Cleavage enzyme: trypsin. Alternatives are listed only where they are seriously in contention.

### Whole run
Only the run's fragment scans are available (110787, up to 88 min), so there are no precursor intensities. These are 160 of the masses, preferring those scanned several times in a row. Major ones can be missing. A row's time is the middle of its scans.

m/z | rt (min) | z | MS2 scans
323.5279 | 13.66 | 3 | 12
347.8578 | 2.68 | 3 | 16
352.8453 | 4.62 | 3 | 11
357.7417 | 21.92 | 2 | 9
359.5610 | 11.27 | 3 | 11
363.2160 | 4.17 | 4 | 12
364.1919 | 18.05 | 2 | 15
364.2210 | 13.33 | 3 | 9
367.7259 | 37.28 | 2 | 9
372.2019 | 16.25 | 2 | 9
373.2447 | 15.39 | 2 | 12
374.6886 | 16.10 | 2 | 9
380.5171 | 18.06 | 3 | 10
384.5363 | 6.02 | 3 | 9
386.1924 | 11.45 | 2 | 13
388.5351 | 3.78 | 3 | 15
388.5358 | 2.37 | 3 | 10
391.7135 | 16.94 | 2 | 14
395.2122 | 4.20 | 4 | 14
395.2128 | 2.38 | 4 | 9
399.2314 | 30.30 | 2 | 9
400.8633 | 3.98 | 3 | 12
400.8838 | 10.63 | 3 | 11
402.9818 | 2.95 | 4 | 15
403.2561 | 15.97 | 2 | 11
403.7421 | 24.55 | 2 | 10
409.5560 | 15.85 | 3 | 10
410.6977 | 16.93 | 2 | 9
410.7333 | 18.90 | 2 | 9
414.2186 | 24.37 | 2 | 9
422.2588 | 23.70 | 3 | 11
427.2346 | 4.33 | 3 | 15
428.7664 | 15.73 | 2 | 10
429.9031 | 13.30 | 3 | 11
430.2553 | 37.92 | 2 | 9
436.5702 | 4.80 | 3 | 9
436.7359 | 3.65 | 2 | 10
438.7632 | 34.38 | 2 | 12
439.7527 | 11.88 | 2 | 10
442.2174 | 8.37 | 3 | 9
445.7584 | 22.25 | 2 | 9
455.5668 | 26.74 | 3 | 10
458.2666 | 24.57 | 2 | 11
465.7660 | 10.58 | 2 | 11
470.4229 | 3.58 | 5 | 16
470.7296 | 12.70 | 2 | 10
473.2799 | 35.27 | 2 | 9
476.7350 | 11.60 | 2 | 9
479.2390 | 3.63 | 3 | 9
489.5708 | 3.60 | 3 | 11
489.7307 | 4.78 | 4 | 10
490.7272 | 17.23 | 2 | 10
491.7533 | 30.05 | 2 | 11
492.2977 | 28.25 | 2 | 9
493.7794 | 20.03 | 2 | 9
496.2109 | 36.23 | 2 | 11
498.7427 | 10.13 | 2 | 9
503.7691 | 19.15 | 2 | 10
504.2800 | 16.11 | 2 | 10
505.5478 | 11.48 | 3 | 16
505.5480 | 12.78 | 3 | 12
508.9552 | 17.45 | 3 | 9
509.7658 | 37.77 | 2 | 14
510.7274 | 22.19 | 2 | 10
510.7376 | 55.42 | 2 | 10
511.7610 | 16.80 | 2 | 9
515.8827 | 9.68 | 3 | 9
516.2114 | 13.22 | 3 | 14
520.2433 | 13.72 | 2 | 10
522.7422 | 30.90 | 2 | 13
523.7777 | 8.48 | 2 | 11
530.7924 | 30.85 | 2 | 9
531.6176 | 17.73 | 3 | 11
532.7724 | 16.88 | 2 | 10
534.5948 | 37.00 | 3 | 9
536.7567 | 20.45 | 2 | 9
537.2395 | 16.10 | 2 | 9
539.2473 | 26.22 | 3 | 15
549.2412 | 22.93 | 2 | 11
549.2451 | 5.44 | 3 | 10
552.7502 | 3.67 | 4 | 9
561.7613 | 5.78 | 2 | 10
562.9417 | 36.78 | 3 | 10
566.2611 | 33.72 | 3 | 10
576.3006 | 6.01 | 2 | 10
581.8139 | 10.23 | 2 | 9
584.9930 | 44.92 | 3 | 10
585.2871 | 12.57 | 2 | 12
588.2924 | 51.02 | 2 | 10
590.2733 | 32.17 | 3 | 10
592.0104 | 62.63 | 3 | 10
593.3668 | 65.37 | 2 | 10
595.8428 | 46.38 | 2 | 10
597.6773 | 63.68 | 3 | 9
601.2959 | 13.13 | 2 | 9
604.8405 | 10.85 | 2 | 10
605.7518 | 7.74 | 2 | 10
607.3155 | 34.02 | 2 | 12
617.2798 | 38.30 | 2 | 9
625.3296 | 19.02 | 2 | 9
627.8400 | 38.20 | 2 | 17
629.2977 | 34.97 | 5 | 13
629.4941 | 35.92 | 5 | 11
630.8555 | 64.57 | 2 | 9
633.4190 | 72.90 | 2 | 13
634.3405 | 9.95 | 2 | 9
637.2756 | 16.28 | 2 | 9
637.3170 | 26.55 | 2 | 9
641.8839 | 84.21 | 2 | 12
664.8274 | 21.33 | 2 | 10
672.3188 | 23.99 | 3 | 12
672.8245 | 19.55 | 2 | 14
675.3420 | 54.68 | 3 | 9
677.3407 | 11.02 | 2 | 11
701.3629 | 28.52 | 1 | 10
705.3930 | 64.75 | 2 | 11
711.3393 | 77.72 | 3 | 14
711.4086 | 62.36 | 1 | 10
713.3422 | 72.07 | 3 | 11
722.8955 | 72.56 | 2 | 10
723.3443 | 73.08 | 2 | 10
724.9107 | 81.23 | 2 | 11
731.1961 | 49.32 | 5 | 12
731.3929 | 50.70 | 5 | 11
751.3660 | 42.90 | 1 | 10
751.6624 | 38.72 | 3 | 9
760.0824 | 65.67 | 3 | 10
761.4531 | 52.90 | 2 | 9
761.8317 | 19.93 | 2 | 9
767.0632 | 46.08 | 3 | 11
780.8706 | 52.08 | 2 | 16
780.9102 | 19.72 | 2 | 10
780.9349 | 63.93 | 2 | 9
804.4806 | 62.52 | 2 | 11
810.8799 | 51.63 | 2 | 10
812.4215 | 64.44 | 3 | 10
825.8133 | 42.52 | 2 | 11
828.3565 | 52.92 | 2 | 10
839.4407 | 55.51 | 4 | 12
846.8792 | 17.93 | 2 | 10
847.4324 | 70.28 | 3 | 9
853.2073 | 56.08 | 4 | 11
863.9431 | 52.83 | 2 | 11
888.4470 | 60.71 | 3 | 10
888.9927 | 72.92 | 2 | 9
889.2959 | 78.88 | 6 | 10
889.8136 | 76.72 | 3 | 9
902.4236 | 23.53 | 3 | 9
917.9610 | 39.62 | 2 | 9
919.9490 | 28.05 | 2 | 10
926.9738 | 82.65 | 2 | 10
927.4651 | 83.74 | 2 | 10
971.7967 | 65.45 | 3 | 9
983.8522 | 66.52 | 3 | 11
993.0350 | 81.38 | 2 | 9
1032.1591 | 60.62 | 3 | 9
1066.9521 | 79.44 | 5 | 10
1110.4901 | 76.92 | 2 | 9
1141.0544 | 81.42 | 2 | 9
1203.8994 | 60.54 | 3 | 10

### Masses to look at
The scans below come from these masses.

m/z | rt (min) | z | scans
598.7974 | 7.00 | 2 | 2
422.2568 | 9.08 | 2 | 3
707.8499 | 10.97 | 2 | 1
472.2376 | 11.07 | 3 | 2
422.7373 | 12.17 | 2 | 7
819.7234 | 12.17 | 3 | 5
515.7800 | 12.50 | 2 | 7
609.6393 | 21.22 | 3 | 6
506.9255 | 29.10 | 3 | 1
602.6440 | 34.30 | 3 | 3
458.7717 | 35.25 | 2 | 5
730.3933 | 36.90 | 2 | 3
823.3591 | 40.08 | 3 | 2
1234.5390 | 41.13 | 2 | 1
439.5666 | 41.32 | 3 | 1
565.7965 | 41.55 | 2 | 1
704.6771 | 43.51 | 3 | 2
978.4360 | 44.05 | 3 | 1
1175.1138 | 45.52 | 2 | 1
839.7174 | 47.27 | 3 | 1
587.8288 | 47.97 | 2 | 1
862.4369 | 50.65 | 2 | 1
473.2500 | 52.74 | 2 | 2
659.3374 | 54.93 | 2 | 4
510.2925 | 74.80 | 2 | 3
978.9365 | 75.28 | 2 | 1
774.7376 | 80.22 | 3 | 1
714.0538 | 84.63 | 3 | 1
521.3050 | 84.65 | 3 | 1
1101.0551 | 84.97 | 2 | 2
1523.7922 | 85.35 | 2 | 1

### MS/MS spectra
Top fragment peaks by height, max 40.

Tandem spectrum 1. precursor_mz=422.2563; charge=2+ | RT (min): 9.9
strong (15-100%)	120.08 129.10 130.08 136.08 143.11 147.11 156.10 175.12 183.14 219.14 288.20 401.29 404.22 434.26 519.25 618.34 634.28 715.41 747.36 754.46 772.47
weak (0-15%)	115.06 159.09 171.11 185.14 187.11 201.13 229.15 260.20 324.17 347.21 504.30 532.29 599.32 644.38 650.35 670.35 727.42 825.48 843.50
Fragment matches:
175.12 → y(1)
288.20 → y(2)
401.29 → y(3)
644.38 → y(5)
715.41 → y(6)
843.50 → parent
Proposed peptides: {"KANEIIR": "85%"}

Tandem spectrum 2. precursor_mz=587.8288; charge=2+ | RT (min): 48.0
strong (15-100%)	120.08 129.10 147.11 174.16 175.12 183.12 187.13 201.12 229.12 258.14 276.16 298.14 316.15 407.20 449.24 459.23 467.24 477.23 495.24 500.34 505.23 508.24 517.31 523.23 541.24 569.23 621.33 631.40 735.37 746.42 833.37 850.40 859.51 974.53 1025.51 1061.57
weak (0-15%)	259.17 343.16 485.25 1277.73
Fragment matches:
183.12 → b(2)-H2O
201.12 → b(2)
298.14 → b(3)-H2O
316.15 → b(3)
459.23 → internal IDMV
631.40 → y(5)
746.42 → y(6)
859.51 → y(7)
974.53 → y(8)
1061.57 → y(9)
Proposed peptides: {"LSDIDMVIIR": "99%"}

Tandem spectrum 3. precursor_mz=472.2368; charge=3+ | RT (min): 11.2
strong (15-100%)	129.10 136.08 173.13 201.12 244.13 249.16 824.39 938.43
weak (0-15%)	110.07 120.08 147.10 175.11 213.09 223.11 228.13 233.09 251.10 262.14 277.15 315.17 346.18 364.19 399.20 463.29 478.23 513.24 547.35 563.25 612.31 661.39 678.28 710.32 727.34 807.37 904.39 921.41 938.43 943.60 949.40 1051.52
Fragment matches:
110.07 → imm. H
129.10 → y(1)-H2O
136.08 → imm. Y
173.13 → internal SL-CO
201.12 → internal SL
213.09 → internal PD
223.11 → internal YS-CO
228.13 → internal LN
233.09 → internal YS-H2O
249.16 → a(2)
251.10 → internal YS
262.14 → y(2)
277.15 → b(2)
315.17 → internal SLN
346.18 → b(3)-H2O
364.19 → b(3)
399.20 → y(3)
478.23 → internal YSLN
513.24 → y(4)
563.25 → internal PDVNH
612.31 → y(5)
678.28 → internal PDVNHD
727.34 → y(6)
807.37 → y(7)-NH3
824.39 → y(7)
921.41 → y(8)-NH3
938.43 → y(8)
1051.52 → y(9)
Proposed peptides: {"IYSLNPDVNHDK": "99%"}

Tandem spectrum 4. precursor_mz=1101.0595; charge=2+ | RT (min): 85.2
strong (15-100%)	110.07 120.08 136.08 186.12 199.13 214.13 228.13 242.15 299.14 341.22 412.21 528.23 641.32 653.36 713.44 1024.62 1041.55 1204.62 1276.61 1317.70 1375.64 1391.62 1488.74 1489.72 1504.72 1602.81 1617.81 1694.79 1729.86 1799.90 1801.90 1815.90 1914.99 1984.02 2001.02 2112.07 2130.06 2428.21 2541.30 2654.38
Fragment matches:
136.08 → imm. Y
341.22 → y(3)
1041.55 → y(11)
1204.62 → y(12)
1317.70 → y(13)
1914.99 → y(18)
Proposed peptides: {"GLDYYTGLIYEAVTAASAPPK picked at isotope +1": "40%", "GLDYYTGIIYEAVTAASAPPK picked at isotope +1": "25%"}

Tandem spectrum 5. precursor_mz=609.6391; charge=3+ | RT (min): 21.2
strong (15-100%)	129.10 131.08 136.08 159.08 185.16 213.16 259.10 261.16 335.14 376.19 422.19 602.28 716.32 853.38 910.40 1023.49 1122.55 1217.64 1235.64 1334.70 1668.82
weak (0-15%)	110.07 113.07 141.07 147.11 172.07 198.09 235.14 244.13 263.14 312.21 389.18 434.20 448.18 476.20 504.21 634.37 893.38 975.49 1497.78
Fragment matches:
110.07 → imm. H
129.10 → y(1)-H2O
131.08 → y(2)++
136.08 → imm. Y
141.07 → b(2)-H2O
147.11 → y(1)
159.08 → b(2)
172.07 → internal GN
198.09 → b(3)-H2O
213.16 → internal VI
244.13 → y(2)-NH3
259.10 → internal SGN
261.16 → y(2)
263.14 → internal YV
335.14 → internal GNY
434.20 → internal GNYV
602.28 → y(5)
716.32 → y(6)
853.38 → y(7)
893.38 → y(8)-NH3
910.40 → y(8)
1023.49 → y(9)
1122.55 → y(10)
1235.64 → y(11)
1334.70 → y(12)
1497.78 → y(13)
1668.82 → y(15)
Proposed peptides: {"ASGNYVIVIGHNPEDNK": "99%"}

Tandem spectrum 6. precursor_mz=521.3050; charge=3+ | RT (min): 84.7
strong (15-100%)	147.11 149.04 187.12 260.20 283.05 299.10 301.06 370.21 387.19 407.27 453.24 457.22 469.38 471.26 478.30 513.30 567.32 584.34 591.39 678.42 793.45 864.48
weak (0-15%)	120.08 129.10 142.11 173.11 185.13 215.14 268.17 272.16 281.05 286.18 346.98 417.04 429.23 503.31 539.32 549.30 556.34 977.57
Fragment matches:
120.08 → imm. F
129.10 → y(1)-H2O
147.11 → y(1)
215.14 → b(2)
260.20 → y(2)
268.17 → b(3)-H2O
272.16 → internal SLA
286.18 → b(3)
387.19 → internal LADS
407.27 → y(3)
478.30 → y(4)
513.30 → b(5)
584.34 → b(6)
591.39 → y(5)
678.42 → y(6)
793.45 → y(7)
864.48 → y(8)
977.57 → y(9)
Proposed peptides: {"LTALNALADSLAFIK picked at isotope +1": "99%"}

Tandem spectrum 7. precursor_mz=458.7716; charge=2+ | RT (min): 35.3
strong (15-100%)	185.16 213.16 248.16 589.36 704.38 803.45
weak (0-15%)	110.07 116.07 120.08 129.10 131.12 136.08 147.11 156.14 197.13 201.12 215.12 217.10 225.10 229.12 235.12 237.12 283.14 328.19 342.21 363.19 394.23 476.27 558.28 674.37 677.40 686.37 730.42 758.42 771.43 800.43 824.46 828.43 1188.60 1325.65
Fragment matches:
129.10 → y(1)-H2O
147.11 → y(1)
185.16 → a(2)
201.12 → internal DL-CO
213.16 → b(2)
229.12 → internal DL
248.16 → y(2)
328.19 → b(3)
363.19 → y(3)
476.27 → y(4)
589.36 → y(5)
686.37 → y(6)-H2O
704.38 → y(6)
803.45 → y(7)
Proposed peptides: {"IVDLLDTK": "99%"}

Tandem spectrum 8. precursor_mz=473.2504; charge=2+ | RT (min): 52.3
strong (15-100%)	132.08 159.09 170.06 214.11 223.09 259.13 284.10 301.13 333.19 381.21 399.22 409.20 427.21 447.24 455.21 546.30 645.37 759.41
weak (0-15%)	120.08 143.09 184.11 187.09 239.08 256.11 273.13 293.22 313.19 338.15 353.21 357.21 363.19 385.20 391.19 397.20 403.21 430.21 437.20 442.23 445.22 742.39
Fragment matches:
159.09 → imm. W
273.13 → a(2)
284.10 → b(2)-NH3
301.13 → b(2)
313.19 → internal NVV
333.19 → y(2)
430.21 → y(3)-NH3
447.24 → y(3)
546.30 → y(4)
645.37 → y(5)
742.39 → y(6)-NH3
759.41 → y(6)
Proposed peptides: {"WNVVNWK": "99%"}

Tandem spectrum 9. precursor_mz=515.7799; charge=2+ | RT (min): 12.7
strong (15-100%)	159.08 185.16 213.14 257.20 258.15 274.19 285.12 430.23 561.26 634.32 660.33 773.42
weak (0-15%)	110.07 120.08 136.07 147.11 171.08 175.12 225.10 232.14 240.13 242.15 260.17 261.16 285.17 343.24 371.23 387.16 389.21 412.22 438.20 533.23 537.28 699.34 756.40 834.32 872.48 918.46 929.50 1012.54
Fragment matches:
159.08 → b(2)
175.12 → y(1)
240.13 → b(3)-H2O
258.15 → b(3)
274.19 → y(2)
343.24 → a(4)
371.23 → b(4)
389.21 → y(3)
561.26 → y(5)
660.33 → y(6)
756.40 → y(7)-NH3
773.42 → y(7)
872.48 → y(8)
929.50 → y(9)
Proposed peptides: {"TGVIVGDDVR": "99%"}

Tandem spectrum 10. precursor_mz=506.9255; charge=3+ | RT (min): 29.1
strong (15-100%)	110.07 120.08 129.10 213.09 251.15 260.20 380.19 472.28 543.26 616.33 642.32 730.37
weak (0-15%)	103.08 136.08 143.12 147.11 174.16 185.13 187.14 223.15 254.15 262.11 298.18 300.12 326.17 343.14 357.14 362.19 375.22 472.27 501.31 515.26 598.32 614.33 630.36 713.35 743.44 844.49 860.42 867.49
Fragment matches:
110.07 → imm. H
120.08 → imm. F
129.10 → y(1)-H2O
136.08 → imm. Y
147.11 → y(1)
213.09 → internal PD
223.15 → a(2)
251.15 → b(2)
260.20 → y(2)
300.12 → internal SPD
326.17 → internal PDI
357.14 → internal GSPD
362.19 → b(3)-H2O
375.22 → y(3)
380.19 → b(3)
472.28 → y(4)
515.26 → a(4)
543.26 → b(4)
598.32 → y(6)-H2O
614.33 → a(5)
616.33 → y(6)
642.32 → b(5)
713.35 → y(7)-NH3
730.37 → y(7)
860.42 → y(8)-NH3
Proposed peptides: {"HLEYVFNGSPDIK": "99%"}

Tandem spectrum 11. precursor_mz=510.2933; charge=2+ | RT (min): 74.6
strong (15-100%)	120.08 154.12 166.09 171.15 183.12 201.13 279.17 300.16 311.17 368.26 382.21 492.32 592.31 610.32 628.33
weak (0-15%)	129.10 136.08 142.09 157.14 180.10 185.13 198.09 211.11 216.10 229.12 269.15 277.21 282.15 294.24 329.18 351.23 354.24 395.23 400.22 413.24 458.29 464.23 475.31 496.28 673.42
Fragment matches:
120.08 → imm. F
166.09 → y(1)
185.13 → internal AL
211.11 → b(2)-H2O
216.10 → internal NT
229.12 → b(2)
279.17 → y(2)
282.15 → b(3)-H2O
300.16 → b(3)
311.17 → internal LNT-H2O
329.18 → internal LNT
395.23 → b(4)-H2O
400.22 → internal ALNT
413.24 → b(4)
610.32 → b(6)-H2O
628.33 → b(6)
Proposed peptides: {"EVALNTIIF": "99%"}

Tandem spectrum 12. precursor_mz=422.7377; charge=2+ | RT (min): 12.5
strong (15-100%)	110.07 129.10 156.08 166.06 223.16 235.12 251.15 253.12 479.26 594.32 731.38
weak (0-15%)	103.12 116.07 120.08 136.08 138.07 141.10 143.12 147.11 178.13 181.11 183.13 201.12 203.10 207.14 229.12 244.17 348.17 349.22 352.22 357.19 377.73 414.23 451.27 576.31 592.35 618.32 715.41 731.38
Fragment matches:
110.07 → imm. H
138.07 → y(1)-H2O
156.08 → y(1)
201.12 → internal DI-CO
223.16 → a(2)
229.12 → internal DI
235.12 → y(2)-H2O
251.15 → b(2)
348.17 → b(3)-H2O
357.19 → y(6)-H2O++
414.23 → parent-NH3++
479.26 → b(4)
576.31 → y(5)-H2O
592.35 → b(5)
594.32 → y(5)
731.38 → y(6)
Proposed peptides: {"LHDILPH": "98%"}

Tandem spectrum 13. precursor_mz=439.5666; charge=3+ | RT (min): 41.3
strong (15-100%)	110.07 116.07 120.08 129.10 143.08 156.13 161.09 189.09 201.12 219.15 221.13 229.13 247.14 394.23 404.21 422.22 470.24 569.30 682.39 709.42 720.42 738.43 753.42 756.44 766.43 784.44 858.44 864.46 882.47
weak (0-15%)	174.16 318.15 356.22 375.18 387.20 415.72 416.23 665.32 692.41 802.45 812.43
Fragment matches:
110.07 → imm. H
120.08 → imm. F
129.10 → y(1)-H2O
161.09 → a(2)
189.09 → b(2)
318.15 → b(3)-H2O
470.24 → y(4)
569.30 → y(5)
682.39 → y(6)
753.42 → y(7)
864.46 → y(8)-H2O
882.47 → y(8)
Proposed peptides: {"STFVEALVDHAK": "99%"}

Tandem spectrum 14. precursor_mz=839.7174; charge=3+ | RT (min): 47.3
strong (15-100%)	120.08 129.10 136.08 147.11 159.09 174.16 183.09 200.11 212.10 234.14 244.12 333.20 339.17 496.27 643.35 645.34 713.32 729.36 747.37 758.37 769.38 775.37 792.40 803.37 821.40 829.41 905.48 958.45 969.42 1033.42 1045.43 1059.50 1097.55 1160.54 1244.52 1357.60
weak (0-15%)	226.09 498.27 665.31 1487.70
Fragment matches:
120.08 → imm. F
129.10 → y(1)-H2O
136.08 → imm. Y
200.11 → b(2)
234.14 → y(2)
496.27 → y(4)
643.35 → y(5)
758.37 → y(6)
829.41 → y(7)
958.45 → y(8)
969.42 → b(8)-CH4SO
1033.42 → b(8)
1059.50 → y(9)
1160.54 → y(10)
1244.52 → b(10)
1357.60 → b(11)
Proposed peptides: {"AQWM[Oxidation]THFDPNLTTEADFYVSK": "99%"}

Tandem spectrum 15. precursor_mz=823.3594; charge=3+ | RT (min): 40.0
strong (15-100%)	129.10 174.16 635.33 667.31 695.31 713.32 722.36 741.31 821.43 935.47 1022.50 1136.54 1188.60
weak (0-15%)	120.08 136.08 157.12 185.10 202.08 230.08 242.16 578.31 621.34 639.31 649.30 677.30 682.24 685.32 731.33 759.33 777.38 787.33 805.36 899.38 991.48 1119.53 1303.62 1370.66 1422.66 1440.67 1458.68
Fragment matches:
120.08 → imm. F
136.08 → imm. Y
202.08 → a(2)
230.08 → b(2)
578.31 → y(5)
635.33 → y(6)
722.36 → y(7)
821.43 → y(8)
935.47 → y(9)
1022.50 → y(10)
1119.53 → y(11)-NH3
1136.54 → y(11)
Proposed peptides: {"DNSDDSTISYSFNSNVSGGQAFR": "90%"}

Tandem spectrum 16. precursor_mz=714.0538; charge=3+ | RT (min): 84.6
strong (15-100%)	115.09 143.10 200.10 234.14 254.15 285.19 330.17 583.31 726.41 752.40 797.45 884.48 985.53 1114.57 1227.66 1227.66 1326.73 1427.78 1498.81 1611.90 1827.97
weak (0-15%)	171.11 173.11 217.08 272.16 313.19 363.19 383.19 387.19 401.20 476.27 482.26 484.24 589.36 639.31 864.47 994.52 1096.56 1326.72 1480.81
Fragment matches:
234.14 → y(2)
476.27 → y(4)
Proposed peptides: {"TLITFMVPRFDKPDELSK picked at isotope +3": "40%"}

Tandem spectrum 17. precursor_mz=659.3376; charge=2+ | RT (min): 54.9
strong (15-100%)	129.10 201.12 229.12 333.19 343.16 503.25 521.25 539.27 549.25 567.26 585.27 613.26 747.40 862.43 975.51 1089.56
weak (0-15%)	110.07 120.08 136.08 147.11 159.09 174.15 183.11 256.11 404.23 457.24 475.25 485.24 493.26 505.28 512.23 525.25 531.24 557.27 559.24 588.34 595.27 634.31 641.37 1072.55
Fragment matches:
129.10 → y(1)-H2O
147.11 → y(1)
201.12 → a(2)
229.12 → b(2)
333.19 → y(2)
343.16 → b(3)
404.23 → y(3)
505.28 → y(4)
634.31 → y(5)
747.40 → y(6)
862.43 → y(7)
975.51 → y(8)
1089.56 → y(9)
Proposed peptides: {"DLNIDLETAWK": "99%"}

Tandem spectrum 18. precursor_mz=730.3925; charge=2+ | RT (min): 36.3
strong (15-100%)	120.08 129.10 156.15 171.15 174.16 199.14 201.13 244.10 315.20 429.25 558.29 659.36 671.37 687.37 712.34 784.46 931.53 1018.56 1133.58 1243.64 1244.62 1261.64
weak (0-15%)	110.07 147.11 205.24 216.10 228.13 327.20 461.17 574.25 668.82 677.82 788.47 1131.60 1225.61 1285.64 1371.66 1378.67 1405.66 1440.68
Fragment matches:
120.08 → imm. F
129.10 → y(1)-H2O
171.15 → a(2)
228.13 → internal VQ
315.20 → y(3)
327.20 → b(3)
429.25 → y(4)
558.29 → y(5)
671.37 → y(6)
784.46 → y(7)
931.53 → y(8)
1018.56 → y(9)
1133.58 → y(10)
1225.61 → b(11)-NH3
1243.64 → y(11)-H2O
1244.62 → y(11)-NH3
1261.64 → y(11)
Proposed peptides: {"VVQDSFLIENPAK": "99%"}

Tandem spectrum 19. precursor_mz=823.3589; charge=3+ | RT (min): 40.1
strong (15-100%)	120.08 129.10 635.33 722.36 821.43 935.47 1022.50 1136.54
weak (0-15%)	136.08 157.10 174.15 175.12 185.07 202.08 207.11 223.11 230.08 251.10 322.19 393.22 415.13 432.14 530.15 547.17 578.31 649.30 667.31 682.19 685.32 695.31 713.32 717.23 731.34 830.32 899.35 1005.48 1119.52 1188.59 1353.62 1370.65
Same precursor as scan 15 and at about the same time. Recurring here: scan 15's b(2), y(5), y(6), y(7), y(8), y(9), y(10) and y(11).
Fragment matches:
120.08 → imm. F
136.08 → imm. Y
175.12 → y(1)
202.08 → a(2)
230.08 → b(2)
322.19 → y(2)
393.22 → y(3)
432.14 → b(4)
578.31 → y(5)
635.33 → y(6)
717.23 → b(7)-H2O
722.36 → y(7)
821.43 → y(8)
830.32 → b(8)-H2O
935.47 → y(9)
1005.48 → y(10)-NH3
1022.50 → y(10)
1119.52 → y(11)-NH3
1136.54 → y(11)
1353.62 → y(13)-NH3
1370.65 → y(13)
Proposed peptides: {"DNSDDSTISYSFNSNVSGGQAFR": "99%"}

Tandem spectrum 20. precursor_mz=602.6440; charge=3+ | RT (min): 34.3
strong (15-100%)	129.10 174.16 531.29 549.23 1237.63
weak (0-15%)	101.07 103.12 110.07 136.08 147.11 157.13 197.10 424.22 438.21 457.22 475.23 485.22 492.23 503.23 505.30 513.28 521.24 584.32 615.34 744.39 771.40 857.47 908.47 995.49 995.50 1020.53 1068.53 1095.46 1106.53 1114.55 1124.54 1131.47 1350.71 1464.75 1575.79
Fragment matches:
101.07 → imm. Q
110.07 → imm. H
129.10 → y(1)-H2O
136.08 → imm. Y
147.11 → y(1)
424.22 → y(3)
438.21 → b(4)-H2O
771.40 → y(6)
908.47 → y(7)
995.49 → y(8)
1106.53 → y(9)-H2O
1124.54 → y(9)
1237.63 → y(10)
1350.71 → y(11)
1464.75 → y(12)
1575.79 → y(13)-NH3
Proposed peptides: {"VNQNLLESHSFINYK": "99%"}

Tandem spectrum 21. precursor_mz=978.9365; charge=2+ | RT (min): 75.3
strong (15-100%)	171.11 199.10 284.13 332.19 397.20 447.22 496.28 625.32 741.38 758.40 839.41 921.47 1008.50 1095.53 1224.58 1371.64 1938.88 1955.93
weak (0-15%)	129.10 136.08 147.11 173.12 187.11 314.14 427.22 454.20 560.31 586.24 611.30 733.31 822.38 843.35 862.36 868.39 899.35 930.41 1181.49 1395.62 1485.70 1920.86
Fragment matches:
129.10 → y(1)-H2O
136.08 → imm. Y
314.14 → b(3)
332.19 → y(3)
427.22 → internal PTLD
447.22 → y(4)
454.20 → b(5)-H2O
560.31 → y(5)
586.24 → b(6)
733.31 → b(7)
741.38 → y(7)-NH3
758.40 → y(7)
822.38 → y(15)++
862.36 → b(8)
921.47 → y(8)
930.41 → y(17)++
1008.50 → y(9)
1095.53 → y(10)
1181.49 → b(11)-H2O
1224.58 → y(11)
1371.64 → y(12)
1485.70 → y(13)
Proposed peptides: {"PTDGTNFESSYPTLDNAK": "90%"}

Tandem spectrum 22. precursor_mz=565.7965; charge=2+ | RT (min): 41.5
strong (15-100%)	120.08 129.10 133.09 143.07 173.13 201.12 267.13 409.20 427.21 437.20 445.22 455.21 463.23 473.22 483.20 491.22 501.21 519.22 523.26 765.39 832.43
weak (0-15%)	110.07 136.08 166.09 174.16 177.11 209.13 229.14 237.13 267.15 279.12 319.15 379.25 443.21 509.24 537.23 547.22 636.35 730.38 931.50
Fragment matches:
110.07 → imm. H
120.08 → imm. F
166.09 → y(1)
237.13 → b(2)
267.13 → y(2)
523.26 → b(5)
636.35 → b(6)
765.39 → b(7)
Proposed peptides: {"HVTNALEVTF": "90%"}

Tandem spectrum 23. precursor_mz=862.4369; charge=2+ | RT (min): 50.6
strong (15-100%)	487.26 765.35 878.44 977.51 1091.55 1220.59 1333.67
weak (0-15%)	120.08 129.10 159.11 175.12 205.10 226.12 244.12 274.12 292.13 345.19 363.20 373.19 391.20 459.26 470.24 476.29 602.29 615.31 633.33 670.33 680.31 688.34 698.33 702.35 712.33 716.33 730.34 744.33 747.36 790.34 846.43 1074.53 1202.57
Fragment matches:
120.08 → imm. F
175.12 → y(1)
205.10 → b(2)
274.12 → b(3)-H2O
292.13 → b(3)
363.20 → a(4)
373.19 → b(4)-H2O
391.20 → b(4)
470.24 → y(4)-NH3
487.26 → y(4)
602.29 → y(5)
615.31 → b(6)-H2O
633.33 → b(6)
730.34 → b(7)-NH3
747.36 → b(7)
765.35 → y(6)
846.43 → b(8)
878.44 → y(7)
977.51 → y(8)
1074.53 → y(9)-NH3
1091.55 → y(9)
1202.57 → y(10)-H2O
1220.59 → y(10)
1333.67 → y(11)
Proposed peptides: {"FGSVLENVIYDPNTR": "99%"}

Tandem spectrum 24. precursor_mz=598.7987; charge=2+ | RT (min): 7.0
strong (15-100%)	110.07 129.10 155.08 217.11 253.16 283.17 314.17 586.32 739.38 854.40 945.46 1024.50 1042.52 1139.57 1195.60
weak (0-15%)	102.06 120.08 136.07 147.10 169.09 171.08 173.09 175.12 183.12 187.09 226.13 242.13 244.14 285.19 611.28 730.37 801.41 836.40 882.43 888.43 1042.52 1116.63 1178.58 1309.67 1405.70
Fragment matches:
155.08 → b(2)
586.32 → y(6)
611.28 → b(8)
730.37 → y(8)
801.41 → y(9)
888.43 → y(10)
945.46 → y(11)
1024.50 → y(12)-H2O
1042.52 → y(12)
1139.57 → y(13)
Proposed peptides: {"GPPGSAGSPGKDGL": "99%"}

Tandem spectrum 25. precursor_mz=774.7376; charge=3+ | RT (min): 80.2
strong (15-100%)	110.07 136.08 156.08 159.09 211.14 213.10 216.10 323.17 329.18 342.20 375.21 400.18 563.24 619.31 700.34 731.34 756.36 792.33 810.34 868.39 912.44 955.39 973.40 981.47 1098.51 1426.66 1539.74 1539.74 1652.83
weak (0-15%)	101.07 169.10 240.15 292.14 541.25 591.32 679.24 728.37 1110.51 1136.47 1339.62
Fragment matches:
101.07 → imm. Q
110.07 → imm. H
136.08 → imm. Y
216.10 → b(2)
329.18 → b(3)
342.20 → internal LLD
731.34 → y(5)
868.39 → y(6)
981.47 → y(7)
1110.51 → y(8)
1339.62 → y(10)
1426.66 → y(11)
1539.74 → y(12)
1652.83 → y(13)
Proposed peptides: {"TNLLDLILSTQELHYETYR": "99%"}

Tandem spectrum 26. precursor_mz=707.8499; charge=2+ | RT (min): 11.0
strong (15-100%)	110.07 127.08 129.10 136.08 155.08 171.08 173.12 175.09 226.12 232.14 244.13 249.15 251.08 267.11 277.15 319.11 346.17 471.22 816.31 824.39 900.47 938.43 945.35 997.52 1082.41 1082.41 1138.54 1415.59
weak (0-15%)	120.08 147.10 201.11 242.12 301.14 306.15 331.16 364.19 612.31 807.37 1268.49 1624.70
Same neutral mass as scan 3, in a different charge state and at about the same time. Recurring here: scan 3's b(2), b(3), y(5), y(7) and y(8).
Fragment matches:
110.07 → imm. H
136.08 → imm. Y
244.13 → y(2)-H2O
277.15 → b(2)
346.17 → b(3)-H2O
364.19 → b(3)
612.31 → y(5)
807.37 → y(7)-NH3
824.39 → y(7)
938.43 → y(8)
1138.54 → y(10)
Proposed peptides: {"IYSLNPDVNHDK": "90%"}

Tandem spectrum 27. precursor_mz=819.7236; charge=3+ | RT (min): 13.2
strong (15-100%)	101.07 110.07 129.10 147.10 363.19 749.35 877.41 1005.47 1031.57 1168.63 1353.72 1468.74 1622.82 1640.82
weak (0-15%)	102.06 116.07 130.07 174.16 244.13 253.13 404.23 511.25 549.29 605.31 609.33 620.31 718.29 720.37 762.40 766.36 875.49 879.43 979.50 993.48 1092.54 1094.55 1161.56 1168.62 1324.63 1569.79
Fragment matches:
101.07 → imm. Q
102.06 → imm. E
609.33 → y(4)
Proposed peptides: {"YGGVQYNEQIVDSMVYRMFR picked at isotope +2": "60%"}

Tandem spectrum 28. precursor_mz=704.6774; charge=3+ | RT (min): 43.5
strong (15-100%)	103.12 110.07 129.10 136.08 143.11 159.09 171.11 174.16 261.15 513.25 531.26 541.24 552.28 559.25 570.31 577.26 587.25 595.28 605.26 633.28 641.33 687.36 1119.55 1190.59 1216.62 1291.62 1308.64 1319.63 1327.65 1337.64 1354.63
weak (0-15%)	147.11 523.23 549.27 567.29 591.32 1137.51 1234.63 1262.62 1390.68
Fragment matches:
110.07 → imm. H
136.08 → imm. Y
147.11 → y(1)
159.09 → imm. W
552.28 → y(4)
1119.55 → y(8)
1190.59 → y(9)
1327.65 → y(10)
Proposed peptides: {"VAIDAWEHAYYLQYQNK": "90%"}

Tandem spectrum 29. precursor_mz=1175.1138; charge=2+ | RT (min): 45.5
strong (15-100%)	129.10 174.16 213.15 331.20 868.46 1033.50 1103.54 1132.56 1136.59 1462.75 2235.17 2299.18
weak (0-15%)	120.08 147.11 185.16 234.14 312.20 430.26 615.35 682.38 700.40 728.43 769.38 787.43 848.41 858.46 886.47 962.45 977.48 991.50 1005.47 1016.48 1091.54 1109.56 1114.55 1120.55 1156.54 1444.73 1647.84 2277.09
Fragment matches:
129.10 → y(1)-H2O
147.11 → y(1)
234.14 → y(2)
331.20 → y(3)
430.26 → y(4)
615.35 → y(6)
682.38 → b(7)-H2O
728.43 → y(7)
868.46 → b(8)-H2O
886.47 → b(8)
1109.56 → y(21)-NH3++
1136.59 → y(11)
1444.73 → y(14)-H2O
1462.75 → y(14)
Proposed peptides: {"IVVTETGWPTQGSTYINAVPSK picked at isotope +1": "90%"}

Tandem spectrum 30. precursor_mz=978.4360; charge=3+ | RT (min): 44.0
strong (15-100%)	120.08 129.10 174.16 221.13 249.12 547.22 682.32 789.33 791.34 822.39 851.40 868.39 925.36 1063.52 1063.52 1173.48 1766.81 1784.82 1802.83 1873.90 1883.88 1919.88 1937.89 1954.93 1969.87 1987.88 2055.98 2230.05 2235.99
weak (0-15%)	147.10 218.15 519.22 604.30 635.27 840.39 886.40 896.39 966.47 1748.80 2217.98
Fragment matches: no ion series assigned
Proposed peptides: none found

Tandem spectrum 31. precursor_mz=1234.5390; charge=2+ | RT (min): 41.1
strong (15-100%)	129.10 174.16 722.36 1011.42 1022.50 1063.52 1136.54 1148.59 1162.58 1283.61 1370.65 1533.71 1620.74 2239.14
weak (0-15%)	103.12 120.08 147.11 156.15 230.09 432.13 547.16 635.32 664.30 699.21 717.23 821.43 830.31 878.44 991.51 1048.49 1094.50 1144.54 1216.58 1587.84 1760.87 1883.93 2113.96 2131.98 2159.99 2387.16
Same neutral mass as scan 15, at another charge. Shared peaks include scan 15's y(7), y(8), y(10) and y(11).
Fragment matches:
120.08 → imm. F
432.13 → b(4)
547.16 → b(5)
717.23 → b(7)-H2O
722.36 → y(7)
821.43 → y(8)
830.31 → b(8)-H2O
1022.50 → y(10)
1136.54 → y(11)
1283.61 → y(12)
1370.65 → y(13)
1533.71 → y(14)
1620.74 → y(15)
Proposed peptides: {"DNSDDSTISYSFNSNVSGGQAFR": "99%"}

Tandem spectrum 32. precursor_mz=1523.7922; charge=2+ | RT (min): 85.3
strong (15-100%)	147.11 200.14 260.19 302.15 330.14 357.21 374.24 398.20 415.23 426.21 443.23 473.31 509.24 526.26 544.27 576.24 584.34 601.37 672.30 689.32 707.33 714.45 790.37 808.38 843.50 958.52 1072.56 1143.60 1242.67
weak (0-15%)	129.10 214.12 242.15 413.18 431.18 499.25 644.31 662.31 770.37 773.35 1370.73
Fragment matches:
147.11 → y(1)
302.15 → a(4)
330.14 → b(4)
357.21 → y(3)-NH3
374.24 → y(3)
443.23 → b(5)
473.31 → y(4)
526.26 → b(6)-H2O
544.27 → b(6)
584.34 → y(5)-NH3
601.37 → y(5)
689.32 → b(7)-H2O
707.33 → b(7)
714.45 → y(6)
790.37 → b(8)-H2O
808.38 → b(8)
843.50 → y(7)
958.52 → y(8)
1072.56 → y(9)
1143.60 → y(10)
1242.67 → y(11)
1370.73 → y(12)
Proposed peptides: {"GSNALTYTSDQLQLLAQVANDELQVNIK": "99%"}

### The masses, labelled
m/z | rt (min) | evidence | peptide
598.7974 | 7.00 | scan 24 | GPPGSAGSPGKDGL
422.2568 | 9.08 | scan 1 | KANEIIR
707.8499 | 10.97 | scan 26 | IYSLNPDVNHDK
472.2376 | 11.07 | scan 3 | IYSLNPDVNHDK
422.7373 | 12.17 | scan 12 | LHDILPH
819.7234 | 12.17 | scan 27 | YGGVQYNEQIVDSMVYRMFR picked at isotope +2 (uncertain)
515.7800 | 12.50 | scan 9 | TGVIVGDDVR
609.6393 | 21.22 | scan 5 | ASGNYVIVIGHNPEDNK
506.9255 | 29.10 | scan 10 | HLEYVFNGSPDIK
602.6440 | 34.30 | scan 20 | VNQNLLESHSFINYK
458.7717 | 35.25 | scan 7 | IVDLLDTK
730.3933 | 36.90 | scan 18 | VVQDSFLIENPAK
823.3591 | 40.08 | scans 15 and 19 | DNSDDSTISYSFNSNVSGGQAFR
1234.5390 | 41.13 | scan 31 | DNSDDSTISYSFNSNVSGGQAFR
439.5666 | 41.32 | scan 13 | STFVEALVDHAK
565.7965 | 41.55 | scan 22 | HVTNALEVTF
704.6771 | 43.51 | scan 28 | VAIDAWEHAYYLQYQNK
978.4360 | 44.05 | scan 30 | unassigned
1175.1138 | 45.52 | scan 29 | IVVTETGWPTQGSTYINAVPSK picked at isotope +1
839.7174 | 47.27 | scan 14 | AQWM[Oxidation]THFDPNLTTEADFYVSK
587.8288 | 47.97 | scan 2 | LSDIDMVIIR
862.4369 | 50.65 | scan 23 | FGSVLENVIYDPNTR
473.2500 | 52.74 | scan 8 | WNVVNWK
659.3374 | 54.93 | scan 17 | DLNIDLETAWK
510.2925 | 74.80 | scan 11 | EVALNTIIF
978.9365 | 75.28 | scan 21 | PTDGTNFESSYPTLDNAK
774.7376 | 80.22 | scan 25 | TNLLDLILSTQELHYETYR
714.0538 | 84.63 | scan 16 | TLITFMVPRFDKPDELSK picked at isotope +3 (only a guess)
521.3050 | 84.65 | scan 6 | LTALNALADSLAFIK picked at isotope +1
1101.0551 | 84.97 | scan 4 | GLDYYTGLIYEAVTAASAPPK picked at isotope +1 (only a guess)
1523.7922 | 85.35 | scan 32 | GSNALTYTSDQLQLLAQVANDELQVNIK